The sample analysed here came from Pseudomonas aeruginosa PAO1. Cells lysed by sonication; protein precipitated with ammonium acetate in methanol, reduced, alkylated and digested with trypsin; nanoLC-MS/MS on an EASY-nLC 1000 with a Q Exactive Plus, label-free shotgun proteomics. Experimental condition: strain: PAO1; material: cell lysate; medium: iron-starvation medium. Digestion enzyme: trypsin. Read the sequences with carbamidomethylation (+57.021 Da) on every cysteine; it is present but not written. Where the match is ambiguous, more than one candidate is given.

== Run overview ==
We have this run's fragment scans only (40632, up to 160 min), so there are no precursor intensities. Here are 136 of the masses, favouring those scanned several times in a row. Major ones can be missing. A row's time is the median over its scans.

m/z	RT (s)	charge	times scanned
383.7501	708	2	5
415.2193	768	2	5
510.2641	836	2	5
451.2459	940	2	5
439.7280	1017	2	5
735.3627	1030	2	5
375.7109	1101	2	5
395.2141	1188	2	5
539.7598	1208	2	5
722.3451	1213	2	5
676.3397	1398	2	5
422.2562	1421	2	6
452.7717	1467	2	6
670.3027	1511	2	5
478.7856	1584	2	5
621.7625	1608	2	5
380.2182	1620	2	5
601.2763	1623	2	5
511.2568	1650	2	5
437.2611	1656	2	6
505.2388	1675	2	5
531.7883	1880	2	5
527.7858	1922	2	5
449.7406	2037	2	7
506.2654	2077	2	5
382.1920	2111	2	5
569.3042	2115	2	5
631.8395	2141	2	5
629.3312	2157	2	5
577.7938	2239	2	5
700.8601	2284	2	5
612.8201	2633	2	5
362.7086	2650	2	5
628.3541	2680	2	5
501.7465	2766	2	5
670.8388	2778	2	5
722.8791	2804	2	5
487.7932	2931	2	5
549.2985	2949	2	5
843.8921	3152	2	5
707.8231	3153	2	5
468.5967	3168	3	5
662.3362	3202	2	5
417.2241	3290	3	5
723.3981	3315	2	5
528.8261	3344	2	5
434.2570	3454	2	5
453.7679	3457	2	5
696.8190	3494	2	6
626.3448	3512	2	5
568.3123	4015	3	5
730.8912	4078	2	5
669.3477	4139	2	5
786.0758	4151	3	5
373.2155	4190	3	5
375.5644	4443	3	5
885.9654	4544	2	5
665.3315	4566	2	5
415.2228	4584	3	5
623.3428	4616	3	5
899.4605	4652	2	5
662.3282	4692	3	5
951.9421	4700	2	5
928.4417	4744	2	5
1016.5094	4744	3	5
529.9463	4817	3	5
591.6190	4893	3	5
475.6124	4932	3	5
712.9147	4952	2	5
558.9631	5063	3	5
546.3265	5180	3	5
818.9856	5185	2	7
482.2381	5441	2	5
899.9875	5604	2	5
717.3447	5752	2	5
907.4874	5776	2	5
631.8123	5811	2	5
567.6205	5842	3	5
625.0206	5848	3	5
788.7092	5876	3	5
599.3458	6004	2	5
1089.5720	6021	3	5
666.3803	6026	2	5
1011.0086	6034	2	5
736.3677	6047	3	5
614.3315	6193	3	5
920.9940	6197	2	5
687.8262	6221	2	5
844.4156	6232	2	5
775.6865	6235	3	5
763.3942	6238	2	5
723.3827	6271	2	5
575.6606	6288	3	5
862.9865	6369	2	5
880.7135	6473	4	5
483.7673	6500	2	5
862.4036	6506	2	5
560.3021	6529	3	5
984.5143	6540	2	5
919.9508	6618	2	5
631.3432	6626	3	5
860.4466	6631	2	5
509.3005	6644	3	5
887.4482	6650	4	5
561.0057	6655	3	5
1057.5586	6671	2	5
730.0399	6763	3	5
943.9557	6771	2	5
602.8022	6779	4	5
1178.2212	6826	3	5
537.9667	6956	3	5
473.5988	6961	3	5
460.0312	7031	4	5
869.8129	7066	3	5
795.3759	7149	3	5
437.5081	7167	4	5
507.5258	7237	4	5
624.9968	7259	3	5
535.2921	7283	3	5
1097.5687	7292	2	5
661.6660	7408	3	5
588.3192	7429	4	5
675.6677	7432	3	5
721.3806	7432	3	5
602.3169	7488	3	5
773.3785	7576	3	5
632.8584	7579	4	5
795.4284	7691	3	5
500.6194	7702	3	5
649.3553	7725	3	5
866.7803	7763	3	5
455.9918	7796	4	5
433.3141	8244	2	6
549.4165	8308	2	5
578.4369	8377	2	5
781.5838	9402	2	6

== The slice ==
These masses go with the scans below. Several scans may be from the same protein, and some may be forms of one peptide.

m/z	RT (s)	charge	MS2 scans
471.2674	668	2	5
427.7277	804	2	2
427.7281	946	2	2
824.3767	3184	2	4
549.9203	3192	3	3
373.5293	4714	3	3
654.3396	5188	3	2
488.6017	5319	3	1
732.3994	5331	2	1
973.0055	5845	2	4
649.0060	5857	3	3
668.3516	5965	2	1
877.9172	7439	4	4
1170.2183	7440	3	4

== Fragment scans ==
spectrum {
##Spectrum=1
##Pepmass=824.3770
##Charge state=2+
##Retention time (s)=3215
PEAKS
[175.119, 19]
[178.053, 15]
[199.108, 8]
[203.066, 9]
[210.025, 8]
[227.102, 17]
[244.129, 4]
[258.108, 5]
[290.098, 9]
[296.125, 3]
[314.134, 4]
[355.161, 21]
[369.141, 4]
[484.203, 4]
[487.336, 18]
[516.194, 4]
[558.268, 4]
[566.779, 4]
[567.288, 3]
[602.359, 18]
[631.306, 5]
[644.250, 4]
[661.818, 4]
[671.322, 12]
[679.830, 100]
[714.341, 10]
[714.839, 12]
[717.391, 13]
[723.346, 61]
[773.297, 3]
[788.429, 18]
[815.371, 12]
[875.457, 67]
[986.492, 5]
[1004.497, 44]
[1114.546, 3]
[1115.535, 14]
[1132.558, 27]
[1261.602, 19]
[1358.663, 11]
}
Interpreted peaks:
175.119 y1
199.108 int(PE-28)
203.066 b2
227.102 int(PE)
258.108 int(EQ)
290.098 b3
296.125 int(SPE-18)
314.134 int(SPE)
355.161 int(PEQ)
369.141 b4-18
484.203 int(PEQE)
487.336 y4
516.194 b5
558.268 y10-17^2
566.779 y10^2
602.359 y5
631.306 y11^2
644.250 b6
671.322 y12-17^2
679.830 y12^2
714.341 y13-18^2
714.839 y13-17^2
717.391 y6
723.346 y13^2
773.297 b7
788.429 y7
815.371 precursor-18^2
875.457 y8
986.492 y9-18
1004.497 y9
1114.546 y10-18
1115.535 y10-17
1132.558 y10
1261.602 y11
1358.663 y12
Best candidate: SDSPEQESADDALKR
ID confidence: 0.99

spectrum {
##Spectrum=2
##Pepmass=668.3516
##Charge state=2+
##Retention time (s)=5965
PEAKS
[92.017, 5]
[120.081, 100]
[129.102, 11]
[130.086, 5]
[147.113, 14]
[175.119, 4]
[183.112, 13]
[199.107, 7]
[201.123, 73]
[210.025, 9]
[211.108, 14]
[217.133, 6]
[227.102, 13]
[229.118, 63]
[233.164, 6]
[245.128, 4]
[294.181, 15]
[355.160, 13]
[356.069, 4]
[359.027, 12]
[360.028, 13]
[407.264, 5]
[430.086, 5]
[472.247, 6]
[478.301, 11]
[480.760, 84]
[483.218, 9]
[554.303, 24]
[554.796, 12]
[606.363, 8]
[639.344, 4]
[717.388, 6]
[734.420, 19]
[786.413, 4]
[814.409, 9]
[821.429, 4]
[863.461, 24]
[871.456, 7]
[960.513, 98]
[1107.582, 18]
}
Interpreted peaks:
120.081 immonium F
129.102 y1-18
130.086 y1-17
147.113 y1
199.107 int(PE-28)
201.123 a2
211.108 b2-18
217.133 int(FP-28)
227.102 int(PE)
229.118 b2
245.128 int(FP)
294.181 y2
355.160 int(PEQ)
407.264 y3
472.247 y8-17^2
478.301 y4
480.760 y8^2
483.218 int(PEQQ)
606.363 y5
717.388 y6-17
734.420 y6
863.461 y7
960.513 y8
1107.582 y9
Best candidate: EVFPEQQALFK
ID confidence: 0.99

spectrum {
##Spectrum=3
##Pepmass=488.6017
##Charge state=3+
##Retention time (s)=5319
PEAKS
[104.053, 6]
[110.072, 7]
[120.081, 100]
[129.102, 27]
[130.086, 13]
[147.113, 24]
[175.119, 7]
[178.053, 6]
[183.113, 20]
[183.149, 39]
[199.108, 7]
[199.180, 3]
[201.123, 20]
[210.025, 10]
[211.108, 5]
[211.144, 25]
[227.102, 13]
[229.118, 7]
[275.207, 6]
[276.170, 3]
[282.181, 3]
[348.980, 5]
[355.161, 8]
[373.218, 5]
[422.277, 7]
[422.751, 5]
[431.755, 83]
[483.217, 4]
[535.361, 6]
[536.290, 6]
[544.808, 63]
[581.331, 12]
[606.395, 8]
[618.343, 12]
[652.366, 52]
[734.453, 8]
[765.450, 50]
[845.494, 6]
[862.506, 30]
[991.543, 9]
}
Against scan 2, this peptide measures about 128.09 Da heavier. The peaks in common include that scan's b2 and y1. Moved by the same mass: scan 2's y2 to 422.277 (y3 here), y3 to 535.361 (y4 here), y4 to 606.395 (y5 here), y5 to 734.453 (y6 here), y6 to 862.506 (y7 here).
Interpreted peaks:
120.081 immonium F
129.102 y1-18
130.086 y1-17
147.113 y1
199.108 int(PE-28)
201.123 a2
211.108 b2-18
227.102 int(PE)
229.118 b2
275.207 y2
276.170 int(FK)
355.161 int(PEQ)
422.277 y3
431.755 y7^2
483.217 int(PEQQ)
535.361 y4
536.290 y9-17^2
544.808 y9^2
606.395 y5
618.343 y10^2
734.453 y6
845.494 y7-17
862.506 y7
991.543 y8
Best candidate: EVFPEQQALFKK
ID confidence: 0.99

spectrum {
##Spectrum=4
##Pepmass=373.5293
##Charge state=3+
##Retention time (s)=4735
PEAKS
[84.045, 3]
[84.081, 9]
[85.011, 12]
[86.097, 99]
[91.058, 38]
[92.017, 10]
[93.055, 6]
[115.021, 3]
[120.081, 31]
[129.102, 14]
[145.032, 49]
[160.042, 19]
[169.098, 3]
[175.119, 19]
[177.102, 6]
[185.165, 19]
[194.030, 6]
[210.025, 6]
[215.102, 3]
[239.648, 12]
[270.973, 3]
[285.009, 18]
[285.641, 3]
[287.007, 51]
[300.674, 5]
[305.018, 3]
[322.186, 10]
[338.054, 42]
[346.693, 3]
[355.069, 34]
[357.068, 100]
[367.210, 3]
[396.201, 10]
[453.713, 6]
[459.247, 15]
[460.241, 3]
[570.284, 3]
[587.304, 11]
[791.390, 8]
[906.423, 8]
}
Interpreted peaks:
84.045 immonium Q-17
86.097 immonium L/I
120.081 immonium F
175.119 y1
185.165 a2
285.641 y4-17^2
322.186 y2
396.201 y6^2
453.713 y7^2
459.247 y3
570.284 y4-17
587.304 y4
791.390 y6
906.423 y7
Best candidate: IVDGFQHFR
ID confidence: 0.99

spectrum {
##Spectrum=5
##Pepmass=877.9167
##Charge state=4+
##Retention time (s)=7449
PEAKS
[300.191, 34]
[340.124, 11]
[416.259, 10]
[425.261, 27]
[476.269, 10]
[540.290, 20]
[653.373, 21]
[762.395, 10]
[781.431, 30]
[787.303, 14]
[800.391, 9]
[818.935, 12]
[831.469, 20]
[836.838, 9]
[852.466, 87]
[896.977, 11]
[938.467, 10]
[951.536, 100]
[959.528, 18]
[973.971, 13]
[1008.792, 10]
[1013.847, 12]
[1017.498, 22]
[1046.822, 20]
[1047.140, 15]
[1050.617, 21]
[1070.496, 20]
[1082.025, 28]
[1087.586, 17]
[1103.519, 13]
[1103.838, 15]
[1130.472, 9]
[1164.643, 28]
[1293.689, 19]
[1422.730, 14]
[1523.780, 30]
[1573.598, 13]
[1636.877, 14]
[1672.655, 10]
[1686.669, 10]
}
Interpreted peaks:
300.191 b3
340.124 int(SHD)
425.261 y3
476.269 y8^2
540.290 y4
653.373 y5
762.395 y13^2
781.431 y6
818.935 y14^2
852.466 y7
896.977 y16^2
951.536 y8
1046.822 y28^3
1050.617 y9
1070.496 y29^3
1103.519 y30^3
1164.643 y10
1293.689 y11
1422.730 y12
1523.780 y13
1636.877 y14
Best candidate: TVVADNCDCGASHDTLGVLTEENVVAQLDHLR
ID confidence: 0.99

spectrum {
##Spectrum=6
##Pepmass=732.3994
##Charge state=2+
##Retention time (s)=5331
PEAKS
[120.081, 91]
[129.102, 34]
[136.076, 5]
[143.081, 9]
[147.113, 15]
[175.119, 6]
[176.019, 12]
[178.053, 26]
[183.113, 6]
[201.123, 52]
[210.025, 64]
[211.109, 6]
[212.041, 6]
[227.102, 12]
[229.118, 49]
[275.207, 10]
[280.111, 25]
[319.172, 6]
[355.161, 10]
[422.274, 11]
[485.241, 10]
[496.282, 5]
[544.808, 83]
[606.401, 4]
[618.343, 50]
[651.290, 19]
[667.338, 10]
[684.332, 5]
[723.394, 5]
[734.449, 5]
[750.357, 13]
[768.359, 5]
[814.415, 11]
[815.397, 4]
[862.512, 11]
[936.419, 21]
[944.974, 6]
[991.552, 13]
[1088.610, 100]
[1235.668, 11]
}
The same neutral mass as scan 3, at another charge and at about the same time. The peaks in common include scan 3's y2, y3, y5, y6, y7, y8, y9^2 and y10^2.
Interpreted peaks:
120.081 immonium F
129.102 y1-18
147.113 y1
201.123 a2
211.109 b2-18
227.102 int(PE)
229.118 b2
275.207 y2
355.161 int(PEQ)
422.274 y3
496.282 y8^2
544.808 y9^2
606.401 y5
618.343 y10^2
667.338 int(PEQQAL)
723.394 precursor-18^2
734.449 y6
862.512 y7
991.552 y8
1088.610 y9
1235.668 y10
Best candidate: EVFPEQQALFKK
ID confidence: 0.99
Likely co-fragmented peptide: AAAEAAAGAIAFNQGEVCTAGSR, 3+, precursor 731.68. Ions: b2 143.081, y1 175.119, y3 319.172, y6 651.290, b9 684.332, y7 750.357, y9 936.419

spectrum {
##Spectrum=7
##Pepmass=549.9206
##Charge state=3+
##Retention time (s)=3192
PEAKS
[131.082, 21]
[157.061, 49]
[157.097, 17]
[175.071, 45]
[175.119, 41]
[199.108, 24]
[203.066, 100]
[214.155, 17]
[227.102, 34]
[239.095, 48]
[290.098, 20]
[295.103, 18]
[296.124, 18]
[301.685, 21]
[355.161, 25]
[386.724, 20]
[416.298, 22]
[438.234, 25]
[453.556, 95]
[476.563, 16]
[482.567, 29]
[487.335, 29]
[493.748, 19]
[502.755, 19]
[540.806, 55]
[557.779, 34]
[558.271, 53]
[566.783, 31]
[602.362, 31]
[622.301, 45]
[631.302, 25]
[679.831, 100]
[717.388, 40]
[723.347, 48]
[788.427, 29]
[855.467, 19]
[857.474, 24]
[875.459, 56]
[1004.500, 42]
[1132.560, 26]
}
The same neutral mass as scan 1, in a different charge state and at about the same time. Shared peaks include that scan's y7, y8, y9, y10, y10^2, y11^2, y12^2 and y13^2.
Interpreted peaks:
175.071 a2
175.119 y1
199.108 int(PE-28)
203.066 b2
227.102 int(PE)
290.098 b3
301.685 y5^2
355.161 int(PEQ)
416.298 y3
438.234 y8^2
453.556 y12^3
482.567 y13^3
487.335 y4
493.748 y9-18^2
502.755 y9^2
557.779 y10-18^2
558.271 y10-17^2
566.783 y10^2
602.362 y5
622.301 y11-18^2
631.302 y11^2
679.831 y12^2
717.388 y6
723.347 y13^2
788.427 y7
875.459 y8
1004.500 y9
1132.560 y10
Best candidate: SDSPEQESADDALKR
ID confidence: 0.99

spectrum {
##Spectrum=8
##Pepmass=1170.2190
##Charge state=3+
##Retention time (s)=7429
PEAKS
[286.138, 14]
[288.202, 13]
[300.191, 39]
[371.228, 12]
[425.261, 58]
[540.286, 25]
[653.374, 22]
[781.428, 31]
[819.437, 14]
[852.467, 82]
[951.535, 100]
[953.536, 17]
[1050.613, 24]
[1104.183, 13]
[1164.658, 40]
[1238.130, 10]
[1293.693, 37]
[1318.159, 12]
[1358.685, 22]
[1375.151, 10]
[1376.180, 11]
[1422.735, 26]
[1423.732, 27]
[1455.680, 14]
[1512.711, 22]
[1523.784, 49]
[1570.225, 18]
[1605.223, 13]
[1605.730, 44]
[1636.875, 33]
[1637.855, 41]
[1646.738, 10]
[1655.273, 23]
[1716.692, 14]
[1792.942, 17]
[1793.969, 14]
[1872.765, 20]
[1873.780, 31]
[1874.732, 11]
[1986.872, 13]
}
Same neutral mass as scan 5, at another charge and at about the same time. The peaks in common include that scan's y7, y8, y9, y10, y11, y12, y13 and y14.
Interpreted peaks:
286.138 int(VAD)
288.202 y2
300.191 b3
371.228 b4
425.261 y3
540.286 y4
653.374 y5
781.428 y6
852.467 y7
951.535 y8
953.536 y17^2
1050.613 y9
1164.658 y10
1293.693 y11
1375.151 y25^2
1422.735 y12
1423.732 y12+i
1523.784 y13
1605.223 y29^2
1605.730 y29^2+i
1636.875 y14
1716.692 b16
1792.942 y16
1872.765 b18
1873.780 b18+i
Best candidate: TVVADNCDCGASHDTLGVLTEENVVAQLDHLR
ID confidence: 0.99

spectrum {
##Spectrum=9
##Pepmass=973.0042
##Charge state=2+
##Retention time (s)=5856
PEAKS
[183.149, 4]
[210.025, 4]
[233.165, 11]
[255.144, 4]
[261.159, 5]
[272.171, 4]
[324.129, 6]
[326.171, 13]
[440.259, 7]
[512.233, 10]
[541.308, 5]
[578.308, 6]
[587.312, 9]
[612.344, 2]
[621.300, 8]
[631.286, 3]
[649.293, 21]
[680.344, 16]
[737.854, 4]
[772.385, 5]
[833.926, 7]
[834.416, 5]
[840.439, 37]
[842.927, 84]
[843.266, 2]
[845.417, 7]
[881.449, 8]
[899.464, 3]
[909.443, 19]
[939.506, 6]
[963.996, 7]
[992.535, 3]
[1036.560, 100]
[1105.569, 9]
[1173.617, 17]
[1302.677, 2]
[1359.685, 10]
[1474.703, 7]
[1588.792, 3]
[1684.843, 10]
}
Interpreted peaks:
233.165 a2
255.144 y2-17
261.159 b2
272.171 y2
324.129 int(GEH)
326.171 int(PLD)
440.259 y4
512.233 int(PLDGE)
541.308 y5
578.308 y11-18^2
587.312 y11^2
612.344 y6
649.293 int(PLDGEH)
680.344 y13^2
737.854 y14^2
772.385 b7
833.926 y16-18^2
834.416 y16-17^2
840.439 y8
842.927 y16^2
881.449 a8
899.464 y17^2
909.443 b8
939.506 y9
963.996 precursor-18^2
1036.560 y10
1105.569 b10
1173.617 y11
1359.685 y13
1474.703 y14
1684.843 y16
Best candidate: FLPLDGEHPVPMATPAPR
ID confidence: 0.99

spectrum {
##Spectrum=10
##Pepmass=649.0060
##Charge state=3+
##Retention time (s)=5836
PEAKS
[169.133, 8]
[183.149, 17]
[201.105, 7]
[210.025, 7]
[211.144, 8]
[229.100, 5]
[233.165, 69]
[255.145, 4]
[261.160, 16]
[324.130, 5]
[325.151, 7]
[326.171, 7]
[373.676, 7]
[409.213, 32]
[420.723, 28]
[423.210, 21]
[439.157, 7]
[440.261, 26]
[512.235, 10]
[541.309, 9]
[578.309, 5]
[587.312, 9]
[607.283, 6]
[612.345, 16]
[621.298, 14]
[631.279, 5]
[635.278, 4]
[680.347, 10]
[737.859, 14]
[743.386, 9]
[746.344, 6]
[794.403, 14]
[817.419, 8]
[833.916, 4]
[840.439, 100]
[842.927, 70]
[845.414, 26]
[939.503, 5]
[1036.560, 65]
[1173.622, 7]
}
Same neutral mass as scan 9, in a different charge state and at about the same time. The peaks in common include scan 9's y8, y9, y10, y11, y11^2, y13^2, y14^2 and y16^2.
Interpreted peaks:
183.149 int(LP-28)
201.105 int(PM-28)
211.144 int(LP)
229.100 int(PM)
233.165 a2
255.145 y2-17
261.160 b2
324.130 int(GEH)
326.171 int(PLD)
420.723 y8^2
439.157 int(DGEH)
440.261 y4
512.235 int(PLDGE)
541.309 y5
578.309 y11-18^2
587.312 y11^2
612.345 y6
680.347 y13^2
737.859 y14^2
743.386 y7
794.403 y15^2
833.916 y16-18^2
840.439 y8
842.927 y16^2
939.503 y9
1036.560 y10
1173.622 y11
Best candidate: FLPLDGEHPVPMATPAPR
ID confidence: 0.99

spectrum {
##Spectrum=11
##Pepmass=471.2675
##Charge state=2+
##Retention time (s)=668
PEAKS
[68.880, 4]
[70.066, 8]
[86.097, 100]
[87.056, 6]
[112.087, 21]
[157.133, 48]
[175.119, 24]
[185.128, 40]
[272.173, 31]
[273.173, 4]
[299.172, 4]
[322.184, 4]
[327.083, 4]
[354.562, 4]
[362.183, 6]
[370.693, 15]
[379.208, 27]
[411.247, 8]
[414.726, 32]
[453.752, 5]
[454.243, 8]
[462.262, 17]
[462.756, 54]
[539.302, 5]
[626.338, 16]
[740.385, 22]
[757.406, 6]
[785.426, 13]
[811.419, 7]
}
Interpreted peaks:
70.066 immonium P
86.097 immonium L/I
87.056 immonium N
112.087 immonium R-17
157.133 a2
175.119 y1
185.128 b2
272.173 y2
299.172 b3
322.184 y5^2
370.693 y6-17^2
379.208 y6^2
411.247 y3-17
414.726 y7^2
462.262 precursor-18^2
462.756 precursor-17^2
539.302 y4-17
626.338 y5-17
740.385 y6-17
757.406 y6
811.419 y7-17
Best candidate: LANSQRPR
ID confidence: 0.98

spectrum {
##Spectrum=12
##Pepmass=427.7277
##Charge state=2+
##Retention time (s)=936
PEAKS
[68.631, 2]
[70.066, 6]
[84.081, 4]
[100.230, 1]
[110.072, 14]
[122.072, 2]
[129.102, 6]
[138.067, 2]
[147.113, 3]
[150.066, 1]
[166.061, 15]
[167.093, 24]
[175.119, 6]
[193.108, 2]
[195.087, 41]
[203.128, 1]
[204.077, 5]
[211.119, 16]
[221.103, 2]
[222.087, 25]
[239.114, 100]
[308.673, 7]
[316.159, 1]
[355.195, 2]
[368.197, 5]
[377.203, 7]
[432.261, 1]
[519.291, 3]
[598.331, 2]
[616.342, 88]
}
Interpreted peaks:
70.066 immonium P
110.072 immonium H
175.119 y1
211.119 a2
221.103 b2-18
239.114 b2
308.673 y6^2
316.159 y3-17
355.195 int(PSVA)
368.197 y7-18^2
377.203 y7^2
432.261 y4
519.291 y5
598.331 y6-18
616.342 y6
Best candidate: THPSVASR
ID confidence: 0.99

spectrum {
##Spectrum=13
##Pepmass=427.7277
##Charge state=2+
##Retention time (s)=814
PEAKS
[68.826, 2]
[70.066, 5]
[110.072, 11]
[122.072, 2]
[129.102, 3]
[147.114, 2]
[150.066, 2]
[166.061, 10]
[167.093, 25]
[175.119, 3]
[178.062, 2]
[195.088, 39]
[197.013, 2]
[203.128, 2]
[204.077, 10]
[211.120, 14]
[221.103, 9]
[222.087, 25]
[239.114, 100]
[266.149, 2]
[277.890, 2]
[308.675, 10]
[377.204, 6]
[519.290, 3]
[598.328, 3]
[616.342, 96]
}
Same precursor as scan 12, but 2 min earlier. Shared peaks include that scan's b2, y1, y5, y6, y6^2 and y7^2.
Interpreted peaks:
70.066 immonium P
110.072 immonium H
175.119 y1
211.120 a2
221.103 b2-18
239.114 b2
308.675 y6^2
377.204 y7^2
519.290 y5
598.328 y6-18
616.342 y6
Best candidate: THPSVASR
ID confidence: 0.95

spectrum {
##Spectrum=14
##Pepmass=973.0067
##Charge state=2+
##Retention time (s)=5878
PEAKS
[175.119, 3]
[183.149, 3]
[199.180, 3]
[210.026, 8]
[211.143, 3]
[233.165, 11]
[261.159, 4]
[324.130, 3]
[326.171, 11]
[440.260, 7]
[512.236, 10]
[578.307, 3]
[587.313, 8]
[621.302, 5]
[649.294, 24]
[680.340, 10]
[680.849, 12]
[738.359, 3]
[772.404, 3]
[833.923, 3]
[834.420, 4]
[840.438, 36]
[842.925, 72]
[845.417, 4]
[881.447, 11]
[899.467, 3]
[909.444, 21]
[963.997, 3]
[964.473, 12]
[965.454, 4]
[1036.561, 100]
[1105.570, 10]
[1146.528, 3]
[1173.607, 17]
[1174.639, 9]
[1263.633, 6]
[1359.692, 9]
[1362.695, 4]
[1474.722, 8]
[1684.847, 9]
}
Same neutral mass as scan 10, at another charge. Shared peaks include that scan's b2, y4, y8, y10, y11^2, y13^2 and y16^2.
Interpreted peaks:
175.119 y1
183.149 int(LP-28)
211.143 int(LP)
233.165 a2
261.159 b2
324.130 int(GEH)
326.171 int(PLD)
440.260 y4
512.236 int(PLDGE)
578.307 y11-18^2
587.313 y11^2
649.294 int(PLDGEH)
680.340 y13^2
833.923 y16-18^2
834.420 y16-17^2
840.438 y8
842.925 y16^2
881.447 a8
899.467 y17^2
909.444 b8
963.997 precursor-18^2
1036.561 y10
1105.570 b10
1359.692 y13
1474.722 y14
1684.847 y16
Best candidate: FLPLDGEHPVPMATPAPR
ID confidence: 0.99

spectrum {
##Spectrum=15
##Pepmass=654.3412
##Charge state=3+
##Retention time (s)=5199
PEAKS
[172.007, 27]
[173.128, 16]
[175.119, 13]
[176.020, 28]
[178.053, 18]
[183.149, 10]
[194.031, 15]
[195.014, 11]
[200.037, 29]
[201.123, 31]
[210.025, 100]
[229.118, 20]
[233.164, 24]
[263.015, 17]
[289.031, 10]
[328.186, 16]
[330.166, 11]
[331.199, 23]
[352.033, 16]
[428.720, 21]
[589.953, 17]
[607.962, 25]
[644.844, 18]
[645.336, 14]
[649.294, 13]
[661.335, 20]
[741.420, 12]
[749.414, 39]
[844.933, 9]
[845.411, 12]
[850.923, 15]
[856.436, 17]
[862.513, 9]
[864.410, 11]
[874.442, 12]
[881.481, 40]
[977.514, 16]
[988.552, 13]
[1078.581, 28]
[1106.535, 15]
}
Against scan 14, the neutral mass is about 16.00 Da heavier. The peaks in common include scan 14's y1. Moved by the same mass, divided by the ion's charge: scan 14's y8 to 856.436, y16^2 to 850.923.
Interpreted peaks:
175.119 y1
233.164 a2
428.720 y8^2
845.411 b16^2
850.923 y16^2
856.436 y8
988.552 y10-64
Best candidate: FLPLDGEHPVPM(ox)ATPAPR
ID confidence: 0.60
Not ruled out: another sequence or form (prob. 0.40)

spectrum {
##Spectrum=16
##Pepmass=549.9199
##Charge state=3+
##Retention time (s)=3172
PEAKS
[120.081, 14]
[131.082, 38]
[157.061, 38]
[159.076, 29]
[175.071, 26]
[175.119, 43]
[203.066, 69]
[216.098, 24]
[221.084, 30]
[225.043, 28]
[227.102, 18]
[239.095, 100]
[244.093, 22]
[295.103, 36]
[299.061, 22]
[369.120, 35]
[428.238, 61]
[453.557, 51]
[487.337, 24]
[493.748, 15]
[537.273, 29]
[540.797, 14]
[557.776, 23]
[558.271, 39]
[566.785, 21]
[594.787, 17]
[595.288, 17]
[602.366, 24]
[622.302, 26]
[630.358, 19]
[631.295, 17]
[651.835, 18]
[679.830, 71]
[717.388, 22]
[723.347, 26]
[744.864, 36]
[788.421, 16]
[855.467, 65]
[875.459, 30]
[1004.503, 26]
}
The same neutral mass as scan 1, at another charge. The peaks in common include that scan's y5, y6, y7, y8, y9, y10^2, y12^2 and y13^2.
Interpreted peaks:
131.082 int(SA-28)
159.076 int(SA)
175.071 a2
175.119 y1
203.066 b2
227.102 int(PE)
453.557 y12^3
487.337 y4
493.748 y9-18^2
557.776 y10-18^2
558.271 y10-17^2
566.785 y10^2
602.366 y5
622.302 y11-18^2
679.830 y12^2
717.388 y6
723.347 y13^2
788.421 y7
875.459 y8
1004.503 y9
Best candidate: SDSPEQESADDALKR
ID confidence: 0.99

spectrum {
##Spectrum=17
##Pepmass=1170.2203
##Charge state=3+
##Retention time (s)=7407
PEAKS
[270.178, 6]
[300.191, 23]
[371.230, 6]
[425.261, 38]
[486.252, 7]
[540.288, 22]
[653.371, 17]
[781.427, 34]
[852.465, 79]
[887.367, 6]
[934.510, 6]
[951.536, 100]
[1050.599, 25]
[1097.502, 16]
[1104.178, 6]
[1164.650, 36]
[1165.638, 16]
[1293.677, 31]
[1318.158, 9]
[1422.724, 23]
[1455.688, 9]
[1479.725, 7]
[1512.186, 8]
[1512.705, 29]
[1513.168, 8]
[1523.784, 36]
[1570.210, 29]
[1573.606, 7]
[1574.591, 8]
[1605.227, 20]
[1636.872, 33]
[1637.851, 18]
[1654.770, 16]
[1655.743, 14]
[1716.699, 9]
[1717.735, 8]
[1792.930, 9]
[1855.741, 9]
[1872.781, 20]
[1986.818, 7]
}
The same neutral mass as scan 5, in a different charge state. The peaks in common include scan 5's y7, y8, y9, y10, y11, y12, y13 and y14.
Interpreted peaks:
300.191 b3
371.230 b4
425.261 y3
486.252 b5
540.288 y4
653.371 y5
781.427 y6
852.465 y7
887.367 b17^2
934.510 y8-17
951.536 y8
1050.599 y9
1164.650 y10
1293.677 y11
1422.724 y12
1512.186 y27^2
1523.784 y13
1605.227 y29^2
1636.872 y14
1654.770 y30^2
1716.699 b16
1792.930 y16
1855.741 b18-17
1872.781 b18
Best candidate: TVVADNCDCGASHDTLGVLTEENVVAQLDHLR
ID confidence: 0.99

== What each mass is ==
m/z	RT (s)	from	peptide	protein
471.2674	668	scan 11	LANSQRPR	Carbonic anhydrase (Q9I730)
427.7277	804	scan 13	THPSVASR	Carbonic anhydrase (Q9I730)
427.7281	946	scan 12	THPSVASR	Carbonic anhydrase (Q9I730)
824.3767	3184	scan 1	SDSPEQESADDALKR	Carbonic anhydrase (Q9I730)
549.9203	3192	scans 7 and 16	SDSPEQESADDALKR	Carbonic anhydrase (Q9I730)
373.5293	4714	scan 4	IVDGFQHFR	Carbonic anhydrase (Q9I730)
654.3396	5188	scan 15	FLPLDGEHPVPM(ox)ATPAPR (uncertain)	Carbonic anhydrase (Q9I730), if the peptide is right
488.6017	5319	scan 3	EVFPEQQALFKK	Carbonic anhydrase (Q9I730)
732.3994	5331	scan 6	EVFPEQQALFKK	Carbonic anhydrase (Q9I730)
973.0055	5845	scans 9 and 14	FLPLDGEHPVPMATPAPR	Carbonic anhydrase (Q9I730)
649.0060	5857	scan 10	FLPLDGEHPVPMATPAPR	Carbonic anhydrase (Q9I730)
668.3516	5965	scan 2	EVFPEQQALFK	Carbonic anhydrase (Q9I730)
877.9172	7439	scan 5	TVVADNCDCGASHDTLGVLTEENVVAQLDHLR	Carbonic anhydrase (Q9I730)
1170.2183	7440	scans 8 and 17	TVVADNCDCGASHDTLGVLTEENVVAQLDHLR	Carbonic anhydrase (Q9I730)

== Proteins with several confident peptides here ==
- Scans 1, 2, 3, 4, 5, 6, 7, 8, 9, 10, 11, 12, 13, 14, 16 and 17: 8 peptides of Carbonic anhydrase (PA0102, Q9I730). These scans cover residues 10-33, 35-54, 152-191 and 221-238 of its 242 residues. Scan 15 may belong here too.